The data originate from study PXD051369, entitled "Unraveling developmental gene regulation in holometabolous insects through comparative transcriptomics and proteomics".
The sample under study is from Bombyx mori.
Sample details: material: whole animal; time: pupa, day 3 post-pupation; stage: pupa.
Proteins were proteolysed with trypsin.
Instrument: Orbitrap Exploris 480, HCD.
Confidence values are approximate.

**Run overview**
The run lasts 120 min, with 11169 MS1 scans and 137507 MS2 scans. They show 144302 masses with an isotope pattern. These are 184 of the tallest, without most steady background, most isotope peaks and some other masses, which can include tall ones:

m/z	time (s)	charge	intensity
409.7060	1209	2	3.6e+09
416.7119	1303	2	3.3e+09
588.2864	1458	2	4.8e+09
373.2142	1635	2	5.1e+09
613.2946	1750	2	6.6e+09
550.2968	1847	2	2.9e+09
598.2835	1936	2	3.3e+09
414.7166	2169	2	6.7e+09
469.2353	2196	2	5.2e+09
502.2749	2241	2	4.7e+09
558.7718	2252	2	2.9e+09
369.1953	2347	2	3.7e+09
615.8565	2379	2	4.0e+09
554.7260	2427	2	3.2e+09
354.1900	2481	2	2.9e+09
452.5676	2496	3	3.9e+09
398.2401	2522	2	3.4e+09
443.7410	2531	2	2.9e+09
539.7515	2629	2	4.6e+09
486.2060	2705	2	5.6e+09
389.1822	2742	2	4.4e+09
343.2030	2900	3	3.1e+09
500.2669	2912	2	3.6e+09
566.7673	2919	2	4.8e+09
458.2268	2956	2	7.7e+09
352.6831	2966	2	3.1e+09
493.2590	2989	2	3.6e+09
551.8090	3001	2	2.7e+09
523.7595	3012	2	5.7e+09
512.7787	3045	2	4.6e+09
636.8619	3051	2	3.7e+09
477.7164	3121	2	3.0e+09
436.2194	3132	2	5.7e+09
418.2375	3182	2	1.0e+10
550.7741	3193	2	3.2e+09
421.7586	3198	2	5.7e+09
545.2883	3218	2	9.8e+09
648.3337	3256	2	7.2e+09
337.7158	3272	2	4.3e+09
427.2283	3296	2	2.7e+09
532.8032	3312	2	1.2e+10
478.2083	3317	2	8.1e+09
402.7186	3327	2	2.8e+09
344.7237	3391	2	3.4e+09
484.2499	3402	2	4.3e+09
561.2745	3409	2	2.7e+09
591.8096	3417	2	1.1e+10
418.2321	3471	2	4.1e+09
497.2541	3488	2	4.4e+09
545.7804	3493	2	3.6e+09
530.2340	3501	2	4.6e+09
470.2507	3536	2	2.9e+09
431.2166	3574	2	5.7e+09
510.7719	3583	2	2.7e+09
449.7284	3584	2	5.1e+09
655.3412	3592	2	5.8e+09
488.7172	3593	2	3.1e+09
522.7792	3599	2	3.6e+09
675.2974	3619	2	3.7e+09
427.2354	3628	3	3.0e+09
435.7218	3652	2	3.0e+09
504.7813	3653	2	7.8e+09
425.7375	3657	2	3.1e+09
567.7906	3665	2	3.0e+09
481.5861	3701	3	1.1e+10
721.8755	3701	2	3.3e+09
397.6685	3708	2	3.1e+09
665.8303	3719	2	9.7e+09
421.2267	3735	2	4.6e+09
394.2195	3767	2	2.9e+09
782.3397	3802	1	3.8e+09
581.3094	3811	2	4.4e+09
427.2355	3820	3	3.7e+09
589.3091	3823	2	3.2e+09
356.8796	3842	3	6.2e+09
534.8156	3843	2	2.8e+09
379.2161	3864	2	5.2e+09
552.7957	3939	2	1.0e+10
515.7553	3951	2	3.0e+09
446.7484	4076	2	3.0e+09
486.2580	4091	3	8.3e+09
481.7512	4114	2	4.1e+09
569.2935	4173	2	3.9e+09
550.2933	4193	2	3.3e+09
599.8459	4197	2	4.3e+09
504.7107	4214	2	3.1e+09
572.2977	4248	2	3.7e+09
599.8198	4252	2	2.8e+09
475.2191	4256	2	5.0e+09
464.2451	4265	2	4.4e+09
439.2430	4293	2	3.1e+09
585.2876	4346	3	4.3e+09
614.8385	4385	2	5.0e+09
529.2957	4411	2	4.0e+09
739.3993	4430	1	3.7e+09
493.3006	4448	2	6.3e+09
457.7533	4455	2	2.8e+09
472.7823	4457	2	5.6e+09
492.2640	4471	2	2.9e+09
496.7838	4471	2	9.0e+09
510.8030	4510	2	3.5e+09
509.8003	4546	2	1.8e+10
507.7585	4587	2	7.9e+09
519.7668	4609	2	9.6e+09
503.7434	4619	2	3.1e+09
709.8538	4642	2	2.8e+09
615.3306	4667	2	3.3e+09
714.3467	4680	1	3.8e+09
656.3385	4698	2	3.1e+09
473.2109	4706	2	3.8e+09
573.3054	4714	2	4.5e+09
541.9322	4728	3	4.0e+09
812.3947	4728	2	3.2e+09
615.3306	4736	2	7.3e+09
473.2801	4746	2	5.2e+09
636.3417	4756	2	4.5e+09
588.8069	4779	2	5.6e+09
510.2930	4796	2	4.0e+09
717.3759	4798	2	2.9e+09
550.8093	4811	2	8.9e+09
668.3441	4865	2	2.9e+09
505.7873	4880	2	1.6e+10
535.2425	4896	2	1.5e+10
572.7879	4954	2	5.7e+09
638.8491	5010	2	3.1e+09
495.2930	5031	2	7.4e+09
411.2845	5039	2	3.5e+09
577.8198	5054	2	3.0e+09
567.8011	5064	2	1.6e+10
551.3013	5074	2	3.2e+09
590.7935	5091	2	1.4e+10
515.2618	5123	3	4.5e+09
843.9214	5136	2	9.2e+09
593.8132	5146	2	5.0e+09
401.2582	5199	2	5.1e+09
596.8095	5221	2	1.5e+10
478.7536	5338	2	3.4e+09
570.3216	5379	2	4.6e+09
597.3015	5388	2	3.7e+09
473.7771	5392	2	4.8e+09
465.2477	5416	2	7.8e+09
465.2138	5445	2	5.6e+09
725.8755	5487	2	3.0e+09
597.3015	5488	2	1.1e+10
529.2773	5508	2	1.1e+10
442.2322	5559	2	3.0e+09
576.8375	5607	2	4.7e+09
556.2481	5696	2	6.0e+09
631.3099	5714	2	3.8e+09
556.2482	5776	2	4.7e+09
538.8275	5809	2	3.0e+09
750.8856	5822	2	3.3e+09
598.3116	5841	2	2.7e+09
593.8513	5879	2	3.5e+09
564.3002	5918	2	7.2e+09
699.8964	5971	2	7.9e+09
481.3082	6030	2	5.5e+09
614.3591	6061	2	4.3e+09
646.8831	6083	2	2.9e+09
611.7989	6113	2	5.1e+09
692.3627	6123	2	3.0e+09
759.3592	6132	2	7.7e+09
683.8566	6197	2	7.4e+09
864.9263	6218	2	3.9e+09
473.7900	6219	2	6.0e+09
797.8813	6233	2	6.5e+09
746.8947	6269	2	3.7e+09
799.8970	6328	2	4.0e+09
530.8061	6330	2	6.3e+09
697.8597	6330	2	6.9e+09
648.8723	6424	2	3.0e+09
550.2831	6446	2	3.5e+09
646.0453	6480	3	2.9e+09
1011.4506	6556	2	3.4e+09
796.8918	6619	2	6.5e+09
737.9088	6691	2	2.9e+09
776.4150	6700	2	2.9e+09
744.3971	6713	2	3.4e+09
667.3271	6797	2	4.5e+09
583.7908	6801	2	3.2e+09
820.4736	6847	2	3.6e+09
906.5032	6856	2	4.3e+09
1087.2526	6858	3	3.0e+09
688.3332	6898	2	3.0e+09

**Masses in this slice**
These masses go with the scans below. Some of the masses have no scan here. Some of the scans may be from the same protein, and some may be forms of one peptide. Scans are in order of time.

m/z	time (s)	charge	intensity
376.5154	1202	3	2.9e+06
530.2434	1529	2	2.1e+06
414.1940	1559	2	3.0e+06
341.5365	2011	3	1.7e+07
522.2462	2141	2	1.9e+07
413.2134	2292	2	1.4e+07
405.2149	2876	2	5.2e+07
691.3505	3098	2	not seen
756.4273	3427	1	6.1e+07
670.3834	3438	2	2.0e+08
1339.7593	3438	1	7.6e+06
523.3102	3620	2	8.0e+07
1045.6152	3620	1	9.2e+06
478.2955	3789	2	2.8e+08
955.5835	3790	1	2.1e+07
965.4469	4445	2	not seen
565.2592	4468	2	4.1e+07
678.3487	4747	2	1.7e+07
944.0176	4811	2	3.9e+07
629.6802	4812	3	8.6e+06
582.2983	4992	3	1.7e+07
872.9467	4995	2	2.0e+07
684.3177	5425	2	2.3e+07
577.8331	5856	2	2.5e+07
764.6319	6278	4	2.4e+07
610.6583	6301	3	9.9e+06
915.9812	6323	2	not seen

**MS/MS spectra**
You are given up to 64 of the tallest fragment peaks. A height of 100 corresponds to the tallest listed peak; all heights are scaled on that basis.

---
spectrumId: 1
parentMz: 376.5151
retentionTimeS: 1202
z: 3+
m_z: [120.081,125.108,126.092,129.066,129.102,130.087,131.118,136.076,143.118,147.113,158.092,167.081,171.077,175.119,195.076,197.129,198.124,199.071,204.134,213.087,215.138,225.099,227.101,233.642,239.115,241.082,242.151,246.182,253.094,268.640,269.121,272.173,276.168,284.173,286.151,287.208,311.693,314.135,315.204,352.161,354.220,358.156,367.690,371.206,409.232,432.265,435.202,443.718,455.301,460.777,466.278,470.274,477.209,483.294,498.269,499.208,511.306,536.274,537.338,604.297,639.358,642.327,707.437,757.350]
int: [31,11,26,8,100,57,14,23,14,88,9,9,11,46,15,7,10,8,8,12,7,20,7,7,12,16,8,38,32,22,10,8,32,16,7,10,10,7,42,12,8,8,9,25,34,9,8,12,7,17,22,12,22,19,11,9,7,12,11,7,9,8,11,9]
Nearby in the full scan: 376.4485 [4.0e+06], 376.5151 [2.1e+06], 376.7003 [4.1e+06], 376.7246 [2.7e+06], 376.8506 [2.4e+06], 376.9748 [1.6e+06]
Leading candidate: LQEDGDVSHK - 99%
Source protein: Arp2/3 complex 34 kDa subunit (A0A8R1WKH7)
Matched peaks: [(129.102, "y1-H2O"), (147.113, "y1"), (130.087, "y1-NH3"), (371.206, "y3"), (284.173, "y2"), (470.274, "y4"), (242.151, "b2"), (642.327, "y6")]

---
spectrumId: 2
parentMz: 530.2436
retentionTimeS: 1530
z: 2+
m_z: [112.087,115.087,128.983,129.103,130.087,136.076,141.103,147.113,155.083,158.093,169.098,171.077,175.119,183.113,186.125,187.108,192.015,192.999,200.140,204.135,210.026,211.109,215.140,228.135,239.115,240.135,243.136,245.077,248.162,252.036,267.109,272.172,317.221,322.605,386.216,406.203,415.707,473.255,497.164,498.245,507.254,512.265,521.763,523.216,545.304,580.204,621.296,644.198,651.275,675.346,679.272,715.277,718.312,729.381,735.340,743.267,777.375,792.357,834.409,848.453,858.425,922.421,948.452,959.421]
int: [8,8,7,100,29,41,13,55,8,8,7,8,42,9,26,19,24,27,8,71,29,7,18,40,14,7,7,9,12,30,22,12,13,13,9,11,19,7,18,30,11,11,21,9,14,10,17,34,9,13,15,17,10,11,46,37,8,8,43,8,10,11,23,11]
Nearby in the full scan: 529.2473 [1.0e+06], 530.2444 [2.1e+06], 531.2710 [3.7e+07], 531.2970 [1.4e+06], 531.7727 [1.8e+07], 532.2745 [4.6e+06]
Leading candidate: HEDDM[+15.9949]VIGK - 99%
Source protein: Arp2/3 complex 34 kDa subunit (A0A8R1WKH7)
Matched peaks: [(129.103, "y1-H2O"), (204.135, "y2"), (147.113, "y1"), (743.267, "b6"), (644.198, "b5"), (498.245, "precursor-CH4SO++"), (130.087, "y1-NH3"), (186.125, "y2-H2O"), (267.109, "b2"), (187.108, "y2-NH3"), (497.164, "b4"), (715.277, "a6"), (679.272, "b6-CH4SO"), (239.115, "a2"), (322.605, "b5++"), (317.221, "y3"), (729.381, "y7-CH4SO"), (922.421, "y8"), (858.425, "y8-CH4SO"), (580.204, "b5-CH4SO"), (792.357, "b7-CH4SO")]

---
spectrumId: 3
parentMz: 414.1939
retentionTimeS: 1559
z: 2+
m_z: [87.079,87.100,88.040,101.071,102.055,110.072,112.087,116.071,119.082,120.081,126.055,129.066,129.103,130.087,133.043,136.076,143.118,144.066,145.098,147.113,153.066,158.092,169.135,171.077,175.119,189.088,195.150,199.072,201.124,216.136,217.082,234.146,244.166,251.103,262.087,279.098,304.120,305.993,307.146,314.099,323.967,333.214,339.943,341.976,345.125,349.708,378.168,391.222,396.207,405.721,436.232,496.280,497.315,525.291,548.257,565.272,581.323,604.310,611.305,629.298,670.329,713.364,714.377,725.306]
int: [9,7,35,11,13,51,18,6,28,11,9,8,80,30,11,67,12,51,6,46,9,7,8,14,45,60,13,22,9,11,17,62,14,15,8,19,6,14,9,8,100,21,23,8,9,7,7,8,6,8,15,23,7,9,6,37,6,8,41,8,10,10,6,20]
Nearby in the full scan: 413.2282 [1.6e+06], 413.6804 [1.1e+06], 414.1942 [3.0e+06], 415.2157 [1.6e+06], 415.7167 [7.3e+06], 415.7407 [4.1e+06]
Leading candidate: DTDYVSK - 99%
Source protein: Uncharacterized protein (A0A8R1WFY7)
Matched peaks: [(129.103, "y1-H2O"), (136.076, "imm(Y)"), (234.146, "y2"), (189.088, "a2"), (147.113, "y1"), (611.305, "y5"), (88.040, "a1"), (130.087, "y1-NH3"), (496.280, "y4"), (199.072, "b2-H2O"), (333.214, "y3"), (217.082, "b2"), (216.136, "y2-H2O"), (314.099, "b3-H2O"), (378.168, "int(DYV)")]

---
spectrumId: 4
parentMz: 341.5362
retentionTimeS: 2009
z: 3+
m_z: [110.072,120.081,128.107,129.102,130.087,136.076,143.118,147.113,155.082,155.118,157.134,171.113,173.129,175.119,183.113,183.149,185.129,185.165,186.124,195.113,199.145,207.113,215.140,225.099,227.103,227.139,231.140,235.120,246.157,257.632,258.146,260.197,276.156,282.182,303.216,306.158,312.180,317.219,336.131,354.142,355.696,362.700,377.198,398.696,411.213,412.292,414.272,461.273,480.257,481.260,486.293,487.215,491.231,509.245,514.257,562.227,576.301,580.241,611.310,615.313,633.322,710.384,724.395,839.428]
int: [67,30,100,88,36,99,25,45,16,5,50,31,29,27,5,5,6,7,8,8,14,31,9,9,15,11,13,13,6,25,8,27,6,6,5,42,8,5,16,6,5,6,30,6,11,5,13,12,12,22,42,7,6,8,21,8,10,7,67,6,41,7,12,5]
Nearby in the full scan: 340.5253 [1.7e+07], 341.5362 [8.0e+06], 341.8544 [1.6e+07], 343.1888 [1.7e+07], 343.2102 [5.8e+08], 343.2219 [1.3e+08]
Leading candidate: KAVLPHMAR - 99%
Source protein: Serpin-4A (692644, Q6Q2D6)
Matched peaks: [(611.310, "y5"), (110.072, "imm(H)"), (306.158, "y5++"), (377.198, "y3"), (175.119, "y1"), (257.632, "y4++"), (514.257, "y4"), (724.395, "y6"), (246.157, "y2"), (362.700, "y6++"), (282.182, "b3-NH3"), (183.113, "b2-NH3"), (412.292, "b4")]

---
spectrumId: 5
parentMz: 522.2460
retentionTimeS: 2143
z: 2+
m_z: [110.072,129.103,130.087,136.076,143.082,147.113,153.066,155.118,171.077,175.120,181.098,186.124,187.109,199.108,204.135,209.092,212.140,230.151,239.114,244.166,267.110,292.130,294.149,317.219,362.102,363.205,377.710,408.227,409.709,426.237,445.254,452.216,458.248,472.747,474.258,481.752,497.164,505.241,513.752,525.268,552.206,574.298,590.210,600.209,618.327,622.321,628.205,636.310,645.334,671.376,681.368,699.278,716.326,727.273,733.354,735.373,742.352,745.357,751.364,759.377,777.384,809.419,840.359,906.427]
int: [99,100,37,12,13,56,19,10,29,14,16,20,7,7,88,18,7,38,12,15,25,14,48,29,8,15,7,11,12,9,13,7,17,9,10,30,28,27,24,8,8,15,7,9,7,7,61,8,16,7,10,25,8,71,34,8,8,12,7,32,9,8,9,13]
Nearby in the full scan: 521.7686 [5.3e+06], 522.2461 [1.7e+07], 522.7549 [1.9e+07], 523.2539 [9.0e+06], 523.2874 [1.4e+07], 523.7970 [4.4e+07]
Against scan 2, this peptide measures about 16.00 Da lighter. Recurring here: scan 2's b2, b4, y1, y2 and y3. Moved by the same mass: that scan's b5 to 628.205, b6 to 727.273, y8 to 906.427.
Leading candidate: HEDDMVIGK - 99%
Source protein: Arp2/3 complex 34 kDa subunit (A0A8R1WKH7)
Matched peaks: [(129.103, "y1-H2O"), (110.072, "imm(H)"), (204.135, "y2"), (727.273, "b6"), (628.205, "b5"), (147.113, "y1"), (130.087, "y1-NH3"), (759.377, "y7-H2O"), (317.219, "y3"), (497.164, "b4"), (267.110, "b2"), (699.278, "a6"), (186.124, "y2-H2O"), (645.334, "y6-NH3"), (906.427, "y8"), (239.114, "a2"), (600.209, "a5"), (777.384, "y7"), (840.359, "b7"), (362.102, "int(DDM)"), (187.109, "y2-NH3")]

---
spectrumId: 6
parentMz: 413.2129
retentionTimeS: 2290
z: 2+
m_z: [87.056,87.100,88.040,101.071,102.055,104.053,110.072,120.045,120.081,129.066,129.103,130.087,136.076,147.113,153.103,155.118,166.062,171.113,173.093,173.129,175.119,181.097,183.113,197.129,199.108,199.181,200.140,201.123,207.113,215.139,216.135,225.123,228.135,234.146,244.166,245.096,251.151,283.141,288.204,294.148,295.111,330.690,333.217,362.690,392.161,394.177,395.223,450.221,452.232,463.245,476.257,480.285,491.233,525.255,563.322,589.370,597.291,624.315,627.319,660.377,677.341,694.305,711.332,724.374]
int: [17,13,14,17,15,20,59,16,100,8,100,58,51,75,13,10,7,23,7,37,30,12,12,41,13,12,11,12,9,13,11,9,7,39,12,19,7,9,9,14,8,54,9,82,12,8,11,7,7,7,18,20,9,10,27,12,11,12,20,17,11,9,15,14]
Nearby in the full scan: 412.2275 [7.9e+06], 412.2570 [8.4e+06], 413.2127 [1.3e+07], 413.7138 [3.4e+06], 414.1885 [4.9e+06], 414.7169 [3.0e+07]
Leading candidate: TPM[+15.9949]FVSK - 99%
Source protein: Serpin-4A (692644, Q6Q2D6)
Matched peaks: [(129.103, "y1-H2O"), (120.081, "imm(F)"), (362.690, "y6++"), (147.113, "y1"), (130.087, "y1-NH3"), (330.690, "y6-CH4SO++"), (234.146, "y2"), (563.322, "y5-CH4SO"), (171.113, "a2"), (104.053, "imm(M)"), (627.319, "y5"), (480.285, "y4"), (660.377, "y6-CH4SO"), (724.374, "y6"), (199.108, "b2"), (181.097, "b2-H2O"), (216.135, "y2-H2O"), (491.233, "int(PM[+15.9949]FV)"), (333.217, "y3")]

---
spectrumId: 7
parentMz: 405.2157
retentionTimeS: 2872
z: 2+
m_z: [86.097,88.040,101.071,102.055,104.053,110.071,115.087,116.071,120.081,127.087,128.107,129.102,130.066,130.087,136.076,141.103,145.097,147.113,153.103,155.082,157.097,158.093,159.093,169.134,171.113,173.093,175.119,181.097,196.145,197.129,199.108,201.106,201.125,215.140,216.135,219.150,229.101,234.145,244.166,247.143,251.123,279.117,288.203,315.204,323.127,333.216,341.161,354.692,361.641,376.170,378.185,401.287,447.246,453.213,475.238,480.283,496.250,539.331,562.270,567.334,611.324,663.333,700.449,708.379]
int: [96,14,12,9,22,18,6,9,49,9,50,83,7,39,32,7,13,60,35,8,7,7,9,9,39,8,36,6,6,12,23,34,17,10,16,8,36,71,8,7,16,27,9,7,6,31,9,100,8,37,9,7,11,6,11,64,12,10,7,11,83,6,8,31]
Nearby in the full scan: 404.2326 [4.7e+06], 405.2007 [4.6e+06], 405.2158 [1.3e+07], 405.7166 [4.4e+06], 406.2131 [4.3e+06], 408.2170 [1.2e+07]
Relative to scan 6, the neutral mass is about 15.99 Da lighter. Recurring here: that scan's b2, y1, y2, y3 and y4. Shifted by that mass, divided by the ion's charge: that scan's y5 to 611.324, y6 to 708.379, y6++ to 354.692.
Leading candidate: TPMFVSK - 99%
Source protein: Serpin-4A (692644, Q6Q2D6)
Matched peaks: [(354.692, "y6++"), (611.324, "y5"), (129.102, "y1-H2O"), (234.145, "y2"), (480.283, "y4"), (147.113, "y1"), (120.081, "imm(F)"), (130.087, "y1-NH3"), (171.113, "a2"), (376.170, "int(PMF)"), (229.101, "int(PM)"), (201.106, "int(PM-CO)"), (708.379, "y6"), (333.216, "y3"), (279.117, "int(MF)"), (199.108, "b2"), (104.053, "imm(M)"), (251.123, "int(MF-CO)"), (216.135, "y2-H2O"), (475.238, "int(PMFV)"), (378.185, "int(MFV)"), (219.150, "int(FV-CO)"), (315.204, "y3-H2O"), (562.270, "int(PMFVS)"), (247.143, "int(FV)"), (181.097, "b2-H2O")]

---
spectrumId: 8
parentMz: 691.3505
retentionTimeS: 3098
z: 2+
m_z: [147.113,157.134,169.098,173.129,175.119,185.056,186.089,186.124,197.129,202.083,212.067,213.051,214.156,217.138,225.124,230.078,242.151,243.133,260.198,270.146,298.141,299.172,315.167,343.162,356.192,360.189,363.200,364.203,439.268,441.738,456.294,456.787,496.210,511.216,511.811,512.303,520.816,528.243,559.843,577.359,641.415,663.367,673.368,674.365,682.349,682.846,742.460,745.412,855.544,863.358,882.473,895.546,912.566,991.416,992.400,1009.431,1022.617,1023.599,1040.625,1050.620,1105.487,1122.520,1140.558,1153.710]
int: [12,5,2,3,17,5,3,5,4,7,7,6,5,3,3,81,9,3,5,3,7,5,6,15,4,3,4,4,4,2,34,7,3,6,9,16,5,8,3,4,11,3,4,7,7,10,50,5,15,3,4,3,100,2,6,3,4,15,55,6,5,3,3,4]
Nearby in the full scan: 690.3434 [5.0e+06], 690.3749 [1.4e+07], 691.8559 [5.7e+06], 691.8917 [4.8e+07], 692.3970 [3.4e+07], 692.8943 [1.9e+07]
Leading candidate: QLEEHGADELLK - 90%
Source protein: Arp2/3 complex 34 kDa subunit (A0A8R1WKH7)
Matched peaks: [(147.113, "y1"), (682.846, "precursor-NH3++"), (242.151, "b2"), (682.349, "precursor-H2O++"), (992.400, "b9-NH3"), (260.198, "y2"), (745.412, "y7"), (214.156, "a2"), (1105.487, "b10-NH3"), (882.473, "y8"), (364.203, "y7-H2O++"), (863.358, "b8-NH3"), (496.210, "b9-H2O++"), (1140.558, "y10"), (1009.431, "b9"), (1122.520, "b10"), (225.124, "b2-NH3"), (991.416, "b9-H2O"), (441.738, "y8++")]

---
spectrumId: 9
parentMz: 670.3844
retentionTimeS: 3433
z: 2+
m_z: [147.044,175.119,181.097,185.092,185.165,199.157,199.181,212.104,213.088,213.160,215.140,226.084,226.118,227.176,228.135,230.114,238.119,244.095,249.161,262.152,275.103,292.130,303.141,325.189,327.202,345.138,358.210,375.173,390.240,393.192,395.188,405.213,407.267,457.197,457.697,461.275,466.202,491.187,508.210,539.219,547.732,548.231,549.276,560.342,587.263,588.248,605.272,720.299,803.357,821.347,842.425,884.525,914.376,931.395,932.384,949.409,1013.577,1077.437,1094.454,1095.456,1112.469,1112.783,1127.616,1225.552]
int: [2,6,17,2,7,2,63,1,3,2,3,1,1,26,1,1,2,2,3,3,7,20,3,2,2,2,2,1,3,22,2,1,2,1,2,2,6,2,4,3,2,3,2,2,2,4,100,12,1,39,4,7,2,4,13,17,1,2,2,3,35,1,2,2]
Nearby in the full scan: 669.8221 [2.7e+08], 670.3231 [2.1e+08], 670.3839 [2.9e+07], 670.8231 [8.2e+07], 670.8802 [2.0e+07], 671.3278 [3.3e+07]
Leading candidate: VINEPQVVTVNK - 90%
Source protein: Putative cuticle protein (BmorCPG4, C0H6D1)
Matched peaks: [(185.165, "a2"), (884.525, "y8"), (1127.616, "y10"), (213.160, "b2"), (327.202, "b3"), (461.275, "y4"), (560.342, "y5"), (1013.577, "y9")]
Looks chimeric with: LIYQTDPDMSR (2+), giving y1 175.119, b2 227.176, y2 262.152, b3 390.240, y3 393.192, y5 605.272, y6 720.299, y7 821.347, y8 949.409, y9 1112.469, y10 1225.552

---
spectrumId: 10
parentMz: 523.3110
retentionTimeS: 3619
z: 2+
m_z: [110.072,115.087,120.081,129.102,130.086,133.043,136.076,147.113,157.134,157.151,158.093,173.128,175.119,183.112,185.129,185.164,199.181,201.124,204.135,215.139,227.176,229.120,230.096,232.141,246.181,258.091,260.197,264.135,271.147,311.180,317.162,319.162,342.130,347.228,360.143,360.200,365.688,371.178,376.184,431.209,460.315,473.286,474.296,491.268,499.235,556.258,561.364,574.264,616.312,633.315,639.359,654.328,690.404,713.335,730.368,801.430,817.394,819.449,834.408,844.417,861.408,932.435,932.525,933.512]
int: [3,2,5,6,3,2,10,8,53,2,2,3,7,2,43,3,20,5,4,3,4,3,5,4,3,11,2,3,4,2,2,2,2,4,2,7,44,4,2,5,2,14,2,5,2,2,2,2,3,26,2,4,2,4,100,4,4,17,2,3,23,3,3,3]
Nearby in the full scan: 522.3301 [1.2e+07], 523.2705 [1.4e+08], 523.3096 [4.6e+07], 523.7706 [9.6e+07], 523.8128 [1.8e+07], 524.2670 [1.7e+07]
Leading candidate: IIEETLTVK - 90%
Source protein: Arp2/3 complex 34 kDa subunit (A0A8R1WKH7)
Matched peaks: [(199.181, "a2"), (819.449, "y7"), (147.113, "y1"), (129.102, "y1-H2O"), (347.228, "y3"), (227.176, "b2"), (801.430, "y7-H2O"), (130.086, "y1-NH3"), (246.181, "y2"), (932.525, "y8"), (690.404, "y6"), (460.315, "y4"), (561.364, "y5")]
Looks chimeric with: AIMPC[+57.0215]IQGR (2+), giving y1 175.119, b2 185.129, y2 232.141, y3 360.200, y4 473.286, y5 633.315, y6 730.368, y7 861.408

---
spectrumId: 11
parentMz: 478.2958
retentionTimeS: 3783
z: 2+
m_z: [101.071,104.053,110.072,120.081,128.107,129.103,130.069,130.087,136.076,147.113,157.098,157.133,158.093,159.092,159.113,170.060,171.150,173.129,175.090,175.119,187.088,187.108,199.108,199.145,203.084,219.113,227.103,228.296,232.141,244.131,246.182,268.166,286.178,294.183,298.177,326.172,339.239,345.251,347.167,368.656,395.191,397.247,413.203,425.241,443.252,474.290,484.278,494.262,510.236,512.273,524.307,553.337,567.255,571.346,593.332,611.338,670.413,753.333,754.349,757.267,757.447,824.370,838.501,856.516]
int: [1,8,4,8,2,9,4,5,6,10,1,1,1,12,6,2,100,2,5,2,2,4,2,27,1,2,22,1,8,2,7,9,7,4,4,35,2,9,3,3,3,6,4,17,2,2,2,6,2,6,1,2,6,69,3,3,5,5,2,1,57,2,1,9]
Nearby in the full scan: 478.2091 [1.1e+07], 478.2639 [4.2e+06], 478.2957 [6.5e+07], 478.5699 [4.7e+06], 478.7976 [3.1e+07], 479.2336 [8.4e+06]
Leading candidate: VVSVPEVVK - 99%
Source protein: Putative cuticle protein (BmorCPG4, C0H6D1)
Matched peaks: [(171.150, "a2"), (571.346, "y5"), (757.447, "y7"), (326.172, "int(VPE)"), (199.145, "b2"), (227.103, "int(PE)"), (425.241, "int(VPEV)"), (147.113, "y1"), (268.166, "b3-H2O"), (856.516, "y8"), (345.251, "y3"), (129.103, "y1-H2O"), (246.182, "y2"), (286.178, "b3"), (159.113, "int(VS-CO)"), (670.413, "y6"), (130.087, "y1-NH3"), (187.108, "int(VS)"), (413.203, "int(SVPE)"), (593.332, "b6-H2O"), (611.338, "b6"), (474.290, "y4"), (199.108, "int(PE-CO)"), (553.337, "y5-H2O"), (838.501, "y8-H2O")]

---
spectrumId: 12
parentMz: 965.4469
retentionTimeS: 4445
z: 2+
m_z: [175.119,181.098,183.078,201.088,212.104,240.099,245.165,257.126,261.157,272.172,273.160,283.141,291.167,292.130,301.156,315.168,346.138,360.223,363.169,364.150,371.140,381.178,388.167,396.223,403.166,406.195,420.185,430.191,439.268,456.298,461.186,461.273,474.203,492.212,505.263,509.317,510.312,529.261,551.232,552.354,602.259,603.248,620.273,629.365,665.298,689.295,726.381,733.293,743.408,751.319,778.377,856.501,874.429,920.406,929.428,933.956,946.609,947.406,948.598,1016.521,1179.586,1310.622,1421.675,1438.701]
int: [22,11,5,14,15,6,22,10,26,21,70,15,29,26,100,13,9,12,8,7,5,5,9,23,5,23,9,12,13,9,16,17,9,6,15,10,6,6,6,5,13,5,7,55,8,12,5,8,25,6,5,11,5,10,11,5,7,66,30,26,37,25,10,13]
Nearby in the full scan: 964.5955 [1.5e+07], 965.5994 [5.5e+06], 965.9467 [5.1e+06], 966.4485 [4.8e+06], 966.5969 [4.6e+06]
Leading candidate: EAYQQMYC[+57.0215]INPATVNK - 99%
Source protein: Uncharacterized protein (A0A8R1WFY7)
Matched peaks: [(629.365, "y6"), (1179.586, "y10"), (1016.521, "y9"), (261.157, "y2"), (743.408, "y7"), (1310.622, "y11"), (396.223, "int(INPA)"), (461.273, "y4"), (283.141, "int(NPA)"), (201.088, "b2"), (602.259, "b5-H2O"), (315.168, "int(TVN)"), (1438.701, "y12"), (360.223, "y3"), (856.501, "y8"), (1421.675, "y12-NH3"), (474.203, "b4-H2O"), (388.167, "int(QQM)"), (346.138, "b3-H2O"), (733.293, "b6-H2O"), (363.169, "int(AYQ)"), (364.150, "b3"), (620.273, "b5"), (492.212, "b4"), (751.319, "b6"), (551.232, "int(YQQM)"), (603.248, "b5-NH3"), (183.078, "b2-H2O"), (726.381, "y7-NH3")]

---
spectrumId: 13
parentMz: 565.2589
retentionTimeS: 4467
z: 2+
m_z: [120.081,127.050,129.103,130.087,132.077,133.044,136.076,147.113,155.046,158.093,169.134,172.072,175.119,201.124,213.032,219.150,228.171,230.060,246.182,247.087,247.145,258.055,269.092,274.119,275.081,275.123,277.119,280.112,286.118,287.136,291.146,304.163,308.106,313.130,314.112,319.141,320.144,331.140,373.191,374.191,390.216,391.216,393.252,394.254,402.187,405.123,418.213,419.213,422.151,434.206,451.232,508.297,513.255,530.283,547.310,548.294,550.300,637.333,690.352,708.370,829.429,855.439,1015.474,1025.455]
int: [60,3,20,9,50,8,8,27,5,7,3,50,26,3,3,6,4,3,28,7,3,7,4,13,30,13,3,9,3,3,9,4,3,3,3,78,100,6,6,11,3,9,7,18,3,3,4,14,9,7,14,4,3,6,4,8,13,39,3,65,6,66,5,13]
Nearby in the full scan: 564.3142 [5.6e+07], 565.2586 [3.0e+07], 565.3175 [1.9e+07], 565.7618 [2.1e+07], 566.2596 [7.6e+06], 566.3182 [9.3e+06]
Leading candidate: NC[+57.0215]FASVFER - 99%
Source protein: Arp2/3 complex 34 kDa subunit (A0A8R1WKH7)
Matched peaks: [(855.439, "y7"), (708.370, "y6"), (120.081, "imm(F)"), (637.333, "y5"), (275.081, "b2"), (175.119, "y1"), (451.232, "y3"), (550.300, "y4"), (422.151, "b3"), (133.044, "imm(C(cam))"), (434.206, "y3-NH3"), (158.093, "y1-NH3"), (247.087, "a2"), (258.055, "b2-NH3"), (1015.474, "y8"), (304.163, "y2"), (287.136, "y2-NH3"), (690.352, "y6-H2O"), (405.123, "b3-NH3")]

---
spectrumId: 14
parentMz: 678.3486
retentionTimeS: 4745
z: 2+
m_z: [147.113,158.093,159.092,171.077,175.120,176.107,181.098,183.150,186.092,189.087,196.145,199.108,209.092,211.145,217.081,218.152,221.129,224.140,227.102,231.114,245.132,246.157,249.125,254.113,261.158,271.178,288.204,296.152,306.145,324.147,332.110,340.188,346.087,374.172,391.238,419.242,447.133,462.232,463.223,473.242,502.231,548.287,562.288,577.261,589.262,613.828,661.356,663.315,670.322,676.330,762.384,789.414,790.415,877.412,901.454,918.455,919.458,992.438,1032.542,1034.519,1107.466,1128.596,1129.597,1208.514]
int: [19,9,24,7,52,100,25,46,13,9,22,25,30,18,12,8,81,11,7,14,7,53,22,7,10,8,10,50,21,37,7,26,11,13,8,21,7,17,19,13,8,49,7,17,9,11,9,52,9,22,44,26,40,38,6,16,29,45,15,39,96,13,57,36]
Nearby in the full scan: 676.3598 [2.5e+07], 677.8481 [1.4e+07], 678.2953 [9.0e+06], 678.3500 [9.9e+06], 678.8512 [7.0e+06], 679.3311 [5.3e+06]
Leading candidate: EPPLELVDTDAR with an M+1 precursor - 99%
Source protein: Arp2/3 complex 34 kDa subunit (A0A8R1WKH7)
Matched peaks: [(1129.597, "y10 M+1"), (246.157, "y2"), (175.120, "y1"), (790.415, "y7 M+1"), (209.092, "b2-H2O"), (919.458, "y8 M+1"), (789.414, "y7"), (199.108, "a2"), (676.330, "y6"), (306.145, "b3-H2O"), (462.232, "y4"), (577.261, "y5"), (918.455, "y8"), (1128.596, "y10"), (158.093, "y1-NH3"), (661.356, "b6-H2O"), (227.102, "b2")]

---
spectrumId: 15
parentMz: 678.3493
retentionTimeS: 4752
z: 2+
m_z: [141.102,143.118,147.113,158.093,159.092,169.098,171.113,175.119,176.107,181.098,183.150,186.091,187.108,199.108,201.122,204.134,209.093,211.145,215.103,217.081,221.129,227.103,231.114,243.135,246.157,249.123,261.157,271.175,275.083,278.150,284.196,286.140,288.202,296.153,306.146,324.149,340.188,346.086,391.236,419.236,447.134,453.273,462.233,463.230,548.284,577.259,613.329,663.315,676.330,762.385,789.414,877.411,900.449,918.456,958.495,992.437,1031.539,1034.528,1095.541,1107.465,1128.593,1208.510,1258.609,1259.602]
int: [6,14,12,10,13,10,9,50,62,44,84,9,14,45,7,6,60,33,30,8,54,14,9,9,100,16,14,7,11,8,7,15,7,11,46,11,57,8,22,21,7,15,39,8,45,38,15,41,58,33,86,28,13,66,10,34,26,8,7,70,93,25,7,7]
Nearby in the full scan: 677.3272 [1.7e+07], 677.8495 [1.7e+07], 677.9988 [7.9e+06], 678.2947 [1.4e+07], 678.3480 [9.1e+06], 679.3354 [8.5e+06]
Leading candidate: EPPLELVDTDAR with an M+1 precursor - 99%
Source protein: Arp2/3 complex 34 kDa subunit (A0A8R1WKH7)
Matched peaks: [(246.157, "y2"), (1128.593, "y10"), (789.414, "y7"), (183.150, "int(PL-CO)"), (918.456, "y8"), (209.093, "b2-H2O"), (676.330, "y6"), (340.188, "int(PLE)"), (175.119, "y1"), (306.146, "b3-H2O"), (199.108, "a2"), (462.233, "y4"), (577.259, "y5"), (211.145, "int(PL)"), (215.103, "int(VD)"), (1031.539, "y9"), (613.329, "y11++"), (453.273, "int(PLEL)"), (227.103, "b2"), (187.108, "int(VD-CO)"), (900.449, "y8-H2O"), (158.093, "y1-NH3"), (243.135, "int(LE)"), (217.081, "int(DT)")]

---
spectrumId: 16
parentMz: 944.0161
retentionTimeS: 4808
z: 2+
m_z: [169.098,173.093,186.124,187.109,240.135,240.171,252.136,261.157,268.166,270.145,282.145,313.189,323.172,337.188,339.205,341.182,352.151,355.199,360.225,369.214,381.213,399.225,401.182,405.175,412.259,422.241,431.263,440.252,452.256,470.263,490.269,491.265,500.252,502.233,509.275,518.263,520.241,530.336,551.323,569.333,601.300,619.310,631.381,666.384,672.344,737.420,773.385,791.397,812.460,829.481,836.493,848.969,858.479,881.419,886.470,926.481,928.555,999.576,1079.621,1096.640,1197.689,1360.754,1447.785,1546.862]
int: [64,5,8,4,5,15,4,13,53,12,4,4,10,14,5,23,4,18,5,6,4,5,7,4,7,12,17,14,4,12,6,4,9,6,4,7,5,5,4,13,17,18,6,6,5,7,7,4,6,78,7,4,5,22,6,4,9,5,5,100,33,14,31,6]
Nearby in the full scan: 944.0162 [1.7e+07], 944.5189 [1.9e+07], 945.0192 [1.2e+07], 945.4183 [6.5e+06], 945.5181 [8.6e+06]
Leading candidate: TAPAVSYTPAVPTTVAVNK - 99%
Source protein: Putative cuticle protein (BmorCPG4, C0H6D1)
Matched peaks: [(1096.640, "y11"), (829.481, "y8"), (169.098, "int(AP)"), (268.166, "int(PAV)"), (1197.689, "y12"), (1447.785, "y14"), (341.182, "b4"), (355.199, "int(PAVS)"), (619.310, "int(PAVSYT)"), (431.263, "y4"), (1360.754, "y13"), (440.252, "b5"), (569.333, "int(PTTVAV)"), (261.157, "y2"), (470.263, "int(PTTVA)"), (270.145, "b3"), (422.241, "b5-H2O"), (323.172, "b4-H2O"), (928.555, "y9"), (518.263, "int(PAVSY)"), (773.385, "b8-H2O"), (412.259, "a5"), (369.214, "int(TPAV)"), (631.381, "y6"), (1546.862, "y15"), (812.460, "y8-NH3"), (399.225, "int(VPTT)"), (360.225, "y3"), (173.093, "b2"), (530.336, "y5"), (339.205, "int(APAV)"), (672.344, "b7-H2O"), (240.135, "int(APA)"), (1079.621, "y11-NH3"), (509.275, "b6-H2O"), (313.189, "a4"), (848.969, "y17-H2O++"), (352.151, "int(SYT)"), (791.397, "b8"), (252.136, "b3-H2O"), (187.109, "int(VS)")]

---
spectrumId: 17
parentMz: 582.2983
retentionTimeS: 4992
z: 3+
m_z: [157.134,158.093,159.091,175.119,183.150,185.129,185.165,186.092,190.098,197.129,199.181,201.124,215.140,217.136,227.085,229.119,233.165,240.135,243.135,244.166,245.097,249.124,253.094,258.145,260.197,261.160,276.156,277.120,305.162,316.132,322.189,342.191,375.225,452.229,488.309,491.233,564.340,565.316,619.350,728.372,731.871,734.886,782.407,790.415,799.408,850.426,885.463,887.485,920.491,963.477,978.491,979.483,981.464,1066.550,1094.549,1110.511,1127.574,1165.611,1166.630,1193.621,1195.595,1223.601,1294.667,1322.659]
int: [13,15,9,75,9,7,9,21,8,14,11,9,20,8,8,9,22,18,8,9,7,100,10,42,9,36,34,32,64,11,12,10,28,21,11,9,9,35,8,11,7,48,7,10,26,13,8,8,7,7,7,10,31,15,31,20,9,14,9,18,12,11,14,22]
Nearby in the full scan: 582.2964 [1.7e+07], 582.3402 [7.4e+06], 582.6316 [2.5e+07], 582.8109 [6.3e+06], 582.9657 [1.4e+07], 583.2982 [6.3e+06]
Leading candidate: FEANRPFTYMIVEK - 98%
Source protein: Serpin-4A (692644, Q6Q2D6)
Matched peaks: [(249.124, "a2"), (734.886, "y12++"), (258.145, "y2-H2O"), (276.156, "y2"), (277.120, "b2"), (375.225, "y3"), (799.408, "y13++"), (488.309, "y4"), (342.191, "int(ANR)"), (1127.574, "y9"), (619.350, "y5"), (963.477, "b8"), (782.407, "y6")]

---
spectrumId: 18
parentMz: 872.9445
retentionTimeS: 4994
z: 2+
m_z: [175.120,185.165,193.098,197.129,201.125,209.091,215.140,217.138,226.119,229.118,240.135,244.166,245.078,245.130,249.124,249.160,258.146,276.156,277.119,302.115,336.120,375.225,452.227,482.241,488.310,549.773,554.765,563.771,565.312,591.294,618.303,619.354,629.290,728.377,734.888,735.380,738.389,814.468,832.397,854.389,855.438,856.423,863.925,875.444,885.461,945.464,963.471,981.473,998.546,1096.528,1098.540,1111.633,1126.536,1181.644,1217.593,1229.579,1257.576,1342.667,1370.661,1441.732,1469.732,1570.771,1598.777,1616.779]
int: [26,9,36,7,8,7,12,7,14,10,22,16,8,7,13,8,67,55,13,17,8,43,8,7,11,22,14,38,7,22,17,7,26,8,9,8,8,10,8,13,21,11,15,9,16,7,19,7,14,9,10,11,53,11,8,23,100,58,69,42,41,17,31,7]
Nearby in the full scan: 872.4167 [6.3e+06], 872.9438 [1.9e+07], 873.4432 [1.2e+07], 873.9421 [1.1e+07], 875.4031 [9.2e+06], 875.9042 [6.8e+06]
Same neutral mass as scan 17, at another charge and at about the same time. The peaks in common include that scan's b2, b8, y2, y3, y4, y5 and y12++.
Leading candidate: FEANRPFTYMIVEK - 99%
Source protein: Serpin-4A (692644, Q6Q2D6)
Matched peaks: [(1257.576, "b10"), (1370.661, "b11"), (258.146, "y2-H2O"), (1342.667, "a11"), (276.156, "y2"), (1126.536, "b9"), (375.225, "y3"), (1441.732, "a12"), (1469.732, "b12"), (563.771, "b9++"), (1598.777, "b13"), (629.290, "b10++"), (1229.579, "a10"), (963.471, "b8"), (1570.771, "a13"), (618.303, "b5"), (554.765, "b9-H2O++"), (277.119, "b2"), (249.124, "a2"), (488.310, "y4"), (1098.540, "a9"), (229.118, "int(VE)"), (734.888, "y12++"), (201.125, "int(VE-CO)"), (482.241, "b8++"), (245.130, "int(PF)"), (619.354, "y5"), (945.464, "b8-H2O")]

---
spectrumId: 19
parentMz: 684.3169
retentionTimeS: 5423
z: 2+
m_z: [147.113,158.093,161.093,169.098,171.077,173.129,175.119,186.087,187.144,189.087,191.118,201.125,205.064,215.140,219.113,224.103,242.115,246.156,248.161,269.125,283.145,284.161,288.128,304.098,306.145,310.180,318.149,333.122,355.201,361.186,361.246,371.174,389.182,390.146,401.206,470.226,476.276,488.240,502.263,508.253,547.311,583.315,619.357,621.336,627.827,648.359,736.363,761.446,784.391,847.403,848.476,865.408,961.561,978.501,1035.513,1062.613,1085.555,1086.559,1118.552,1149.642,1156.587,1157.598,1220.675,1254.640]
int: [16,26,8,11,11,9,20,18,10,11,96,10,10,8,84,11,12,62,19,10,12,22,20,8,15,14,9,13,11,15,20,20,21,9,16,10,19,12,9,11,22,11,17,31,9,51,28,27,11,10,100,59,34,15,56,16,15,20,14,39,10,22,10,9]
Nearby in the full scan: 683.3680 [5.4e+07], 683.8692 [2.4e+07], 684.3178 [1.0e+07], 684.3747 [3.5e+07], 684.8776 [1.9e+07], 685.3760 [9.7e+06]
Leading candidate: NAM[+15.9949]GIEDLFDAR - 99%
Source protein: Serpin-4A (692644, Q6Q2D6)
Matched peaks: [(246.156, "y2"), (865.408, "y7"), (1035.513, "y9"), (621.336, "y5"), (736.363, "y6"), (158.093, "a2"), (175.119, "y1"), (186.087, "b2"), (978.501, "y8"), (361.186, "y3"), (1118.552, "y10-CH4SO"), (333.122, "b3"), (508.253, "y4"), (269.125, "b3-CH4SO"), (847.403, "y7-H2O"), (390.146, "b4"), (318.149, "int(M[+15.9949]GI)")]

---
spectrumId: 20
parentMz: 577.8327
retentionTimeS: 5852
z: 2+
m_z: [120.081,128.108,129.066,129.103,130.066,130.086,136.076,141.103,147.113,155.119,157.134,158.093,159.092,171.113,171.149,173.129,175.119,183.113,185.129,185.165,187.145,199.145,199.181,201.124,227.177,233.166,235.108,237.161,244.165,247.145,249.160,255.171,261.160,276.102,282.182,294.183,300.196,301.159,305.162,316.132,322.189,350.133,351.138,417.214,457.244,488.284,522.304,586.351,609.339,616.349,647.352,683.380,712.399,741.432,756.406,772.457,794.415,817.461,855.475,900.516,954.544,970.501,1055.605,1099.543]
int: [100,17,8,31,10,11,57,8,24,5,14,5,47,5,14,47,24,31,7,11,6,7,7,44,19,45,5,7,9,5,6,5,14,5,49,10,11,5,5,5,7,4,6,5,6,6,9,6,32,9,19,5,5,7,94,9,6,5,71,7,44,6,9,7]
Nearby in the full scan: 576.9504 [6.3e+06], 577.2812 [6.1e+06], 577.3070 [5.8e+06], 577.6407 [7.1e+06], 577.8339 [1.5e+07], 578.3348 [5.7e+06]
Leading candidate: VTVVFSTVFR - 99%
Source protein: Arp2/3 complex 34 kDa subunit (A0A8R1WKH7)
Matched peaks: [(120.081, "imm(F)"), (756.406, "y6"), (855.475, "y7"), (282.182, "b3-H2O"), (173.129, "a2"), (954.544, "y8"), (201.124, "b2"), (609.339, "y5"), (183.113, "b2-H2O"), (175.119, "y1"), (171.149, "int(VV-CO)"), (300.196, "b3"), (522.304, "y4"), (322.189, "y2"), (199.145, "int(VV)"), (247.145, "int(VF)"), (235.108, "int(FS)"), (305.162, "y2-NH3"), (158.093, "y1-NH3")]

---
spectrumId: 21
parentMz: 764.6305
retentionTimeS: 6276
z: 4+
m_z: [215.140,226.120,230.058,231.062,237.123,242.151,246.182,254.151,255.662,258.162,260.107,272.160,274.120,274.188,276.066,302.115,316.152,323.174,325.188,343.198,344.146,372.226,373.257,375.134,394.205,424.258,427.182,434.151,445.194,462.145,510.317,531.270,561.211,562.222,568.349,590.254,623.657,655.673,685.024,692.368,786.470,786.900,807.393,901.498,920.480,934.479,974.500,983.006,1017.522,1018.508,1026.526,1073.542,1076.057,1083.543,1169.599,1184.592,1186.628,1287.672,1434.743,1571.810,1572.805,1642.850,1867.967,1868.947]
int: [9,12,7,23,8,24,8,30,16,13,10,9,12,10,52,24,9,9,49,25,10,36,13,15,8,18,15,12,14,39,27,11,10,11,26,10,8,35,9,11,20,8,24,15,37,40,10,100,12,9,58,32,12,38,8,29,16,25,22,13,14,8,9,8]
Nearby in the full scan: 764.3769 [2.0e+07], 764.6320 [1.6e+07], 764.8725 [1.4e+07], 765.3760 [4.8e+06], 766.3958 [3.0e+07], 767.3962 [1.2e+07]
Leading candidate: AVATVC[+57.0215]DWVSPPQAHFTLGDDYLHVVR with an M+2 precursor - 99%
Source protein: Uncharacterized protein (A0A8R1WFY7)
Matched peaks: [(983.006, "y17++"), (1026.526, "y18++"), (276.066, "int(C[+57.0215]D)"), (325.188, "b4-H2O"), (934.479, "y16++"), (462.145, "int(C[+57.0215]DW)"), (655.673, "y17+++"), (1073.542, "y9"), (254.151, "int(VAT-H2O)"), (510.317, "y4"), (1287.672, "y11"), (343.198, "b4"), (242.151, "b3"), (302.115, "int(DW)"), (231.062, "int(DD)"), (1434.743, "y12"), (786.470, "y6"), (424.258, "b5-H2O"), (255.662, "y4++"), (1186.628, "y10"), (901.498, "y7"), (375.134, "int(VC[+57.0215]D)"), (1572.805, "y13 M+1"), (1571.810, "y13"), (373.257, "y3"), (274.120, "int(DW-CO)"), (1076.057, "y19++"), (226.120, "int(PQ)"), (1017.522, "y18-H2O++"), (531.270, "int(PPQAH)"), (561.211, "int(VC[+57.0215]DW)"), (260.107, "int(VC[+57.0215])"), (974.500, "y17-NH3++"), (274.188, "y2"), (1018.508, "precursor+++"), (1867.967, "y16"), (215.140, "int(TL)"), (272.160, "int(VAT)"), (323.174, "int(PPQ)"), (1169.599, "y10-NH3"), (1642.850, "y14")]

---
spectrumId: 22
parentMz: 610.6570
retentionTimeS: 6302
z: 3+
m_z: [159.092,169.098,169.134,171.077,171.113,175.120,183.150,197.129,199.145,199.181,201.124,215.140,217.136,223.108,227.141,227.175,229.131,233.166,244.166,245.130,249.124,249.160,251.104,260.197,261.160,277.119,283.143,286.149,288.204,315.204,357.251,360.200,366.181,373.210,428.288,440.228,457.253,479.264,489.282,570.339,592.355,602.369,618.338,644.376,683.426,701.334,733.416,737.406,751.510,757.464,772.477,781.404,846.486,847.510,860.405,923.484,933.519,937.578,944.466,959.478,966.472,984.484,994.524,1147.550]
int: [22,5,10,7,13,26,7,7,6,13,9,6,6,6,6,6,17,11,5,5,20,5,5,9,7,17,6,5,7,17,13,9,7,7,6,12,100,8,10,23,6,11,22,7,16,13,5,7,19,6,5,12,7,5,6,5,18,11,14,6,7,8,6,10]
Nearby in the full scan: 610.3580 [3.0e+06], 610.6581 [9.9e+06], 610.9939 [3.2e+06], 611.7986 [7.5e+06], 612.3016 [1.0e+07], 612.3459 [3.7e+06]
Leading candidate: FKFDYPVSYLIPGQR - 99%
Source protein: Uncharacterized protein (A0A8R1WFY7)
Matched peaks: [(457.253, "y4"), (175.120, "y1"), (570.339, "y5"), (933.519, "y8"), (229.131, "y4++"), (683.426, "y6"), (701.334, "b5"), (440.228, "y4-NH3"), (1147.550, "b9"), (360.200, "y3"), (984.484, "b8"), (846.486, "y7"), (966.472, "b8-H2O"), (283.143, "int(PGQ)"), (286.149, "y2-NH3")]

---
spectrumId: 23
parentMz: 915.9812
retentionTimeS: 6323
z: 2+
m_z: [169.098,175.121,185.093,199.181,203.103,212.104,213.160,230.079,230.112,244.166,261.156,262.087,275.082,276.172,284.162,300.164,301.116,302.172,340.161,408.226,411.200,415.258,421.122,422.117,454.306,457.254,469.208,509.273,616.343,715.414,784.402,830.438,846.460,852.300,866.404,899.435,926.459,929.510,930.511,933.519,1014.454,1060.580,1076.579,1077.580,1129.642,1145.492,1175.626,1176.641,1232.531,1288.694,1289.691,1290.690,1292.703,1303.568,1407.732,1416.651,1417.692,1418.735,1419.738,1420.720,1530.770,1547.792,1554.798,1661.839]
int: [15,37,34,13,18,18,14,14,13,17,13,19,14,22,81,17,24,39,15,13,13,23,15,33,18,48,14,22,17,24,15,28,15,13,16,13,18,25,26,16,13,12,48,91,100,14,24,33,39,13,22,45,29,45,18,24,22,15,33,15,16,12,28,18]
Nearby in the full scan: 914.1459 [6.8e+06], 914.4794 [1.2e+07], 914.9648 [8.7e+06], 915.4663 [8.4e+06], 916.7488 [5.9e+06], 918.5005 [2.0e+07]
Leading candidate: FKFDYPVSYLIPGQR with an M+1 precursor - 99%
Source protein: Uncharacterized protein (A0A8R1WFY7)
Matched peaks: [(1129.642, "y10"), (457.254, "y4"), (175.121, "y1"), (1292.703, "y11"), (1554.798, "y13"), (276.172, "b2"), (1407.732, "y12"), (933.519, "y8")]

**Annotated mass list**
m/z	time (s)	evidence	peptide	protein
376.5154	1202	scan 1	LQEDGDVSHK	Arp2/3 complex 34 kDa subunit (A0A8R1WKH7)
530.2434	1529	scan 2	HEDDM[+15.9949]VIGK	Arp2/3 complex 34 kDa subunit (A0A8R1WKH7)
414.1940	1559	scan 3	DTDYVSK	Uncharacterized protein (A0A8R1WFY7)
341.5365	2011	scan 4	KAVLPHMAR	Serpin-4A (Q6Q2D6)
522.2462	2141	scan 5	HEDDMVIGK	Arp2/3 complex 34 kDa subunit (A0A8R1WKH7)
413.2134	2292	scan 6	TPM[+15.9949]FVSK	Serpin-4A (Q6Q2D6)
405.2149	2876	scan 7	TPMFVSK	Serpin-4A (Q6Q2D6)
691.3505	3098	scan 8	QLEEHGADELLK	Arp2/3 complex 34 kDa subunit (A0A8R1WKH7)
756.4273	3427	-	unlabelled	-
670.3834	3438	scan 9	VINEPQVVTVNK	BmorCPG4
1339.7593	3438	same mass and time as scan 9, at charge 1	VINEPQVVTVNK	BmorCPG4
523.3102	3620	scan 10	IIEETLTVK	Arp2/3 complex 34 kDa subunit (A0A8R1WKH7)
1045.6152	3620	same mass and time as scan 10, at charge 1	IIEETLTVK	Arp2/3 complex 34 kDa subunit (A0A8R1WKH7)
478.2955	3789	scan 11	VVSVPEVVK	BmorCPG4
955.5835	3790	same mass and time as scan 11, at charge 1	VVSVPEVVK	BmorCPG4
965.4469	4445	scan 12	EAYQQMYC[+57.0215]INPATVNK	Uncharacterized protein (A0A8R1WFY7)
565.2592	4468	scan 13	NC[+57.0215]FASVFER	Arp2/3 complex 34 kDa subunit (A0A8R1WKH7)
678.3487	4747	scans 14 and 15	EPPLELVDTDAR with an M+1 precursor	Arp2/3 complex 34 kDa subunit (A0A8R1WKH7)
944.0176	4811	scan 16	TAPAVSYTPAVPTTVAVNK	BmorCPG4
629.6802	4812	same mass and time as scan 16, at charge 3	TAPAVSYTPAVPTTVAVNK	BmorCPG4
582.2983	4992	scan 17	FEANRPFTYMIVEK	Serpin-4A (Q6Q2D6)
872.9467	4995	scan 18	FEANRPFTYMIVEK	Serpin-4A (Q6Q2D6)
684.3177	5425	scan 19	NAM[+15.9949]GIEDLFDAR	Serpin-4A (Q6Q2D6)
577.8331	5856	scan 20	VTVVFSTVFR	Arp2/3 complex 34 kDa subunit (A0A8R1WKH7)
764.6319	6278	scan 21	AVATVC[+57.0215]DWVSPPQAHFTLGDDYLHVVR with an M+2 precursor	Uncharacterized protein (A0A8R1WFY7)
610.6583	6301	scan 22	FKFDYPVSYLIPGQR	Uncharacterized protein (A0A8R1WFY7)
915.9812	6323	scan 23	FKFDYPVSYLIPGQR with an M+1 precursor	Uncharacterized protein (A0A8R1WFY7)

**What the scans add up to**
- Scans 1, 2, 5, 8, 10, 13, 14, 15 and 20: 7 peptides of Arp2/3 complex 34 kDa subunit (A0A8R1WKH7). These scans cover residues 10-18, 66-77, 119-127, 131-140, 161-179 and 204-215 of its 303 residues.
- Scans 3, 12, 21, 22 and 23: 4 peptides of Uncharacterized protein (A0A8R1WFY7). These scans cover residues 38-102 of its 141 residues.
- Scans 4, 6, 7, 17, 18 and 19: 4 peptides of Serpin-4A (692644, Q6Q2D6). These scans cover residues 320-347 and 380-393 of its 410 residues.
- Scans 9, 11 and 16: 3 peptides of Putative cuticle protein (BmorCPG4, C0H6D1). These scans cover residues 260-278, 285-293 and 297-308 of its 409 residues.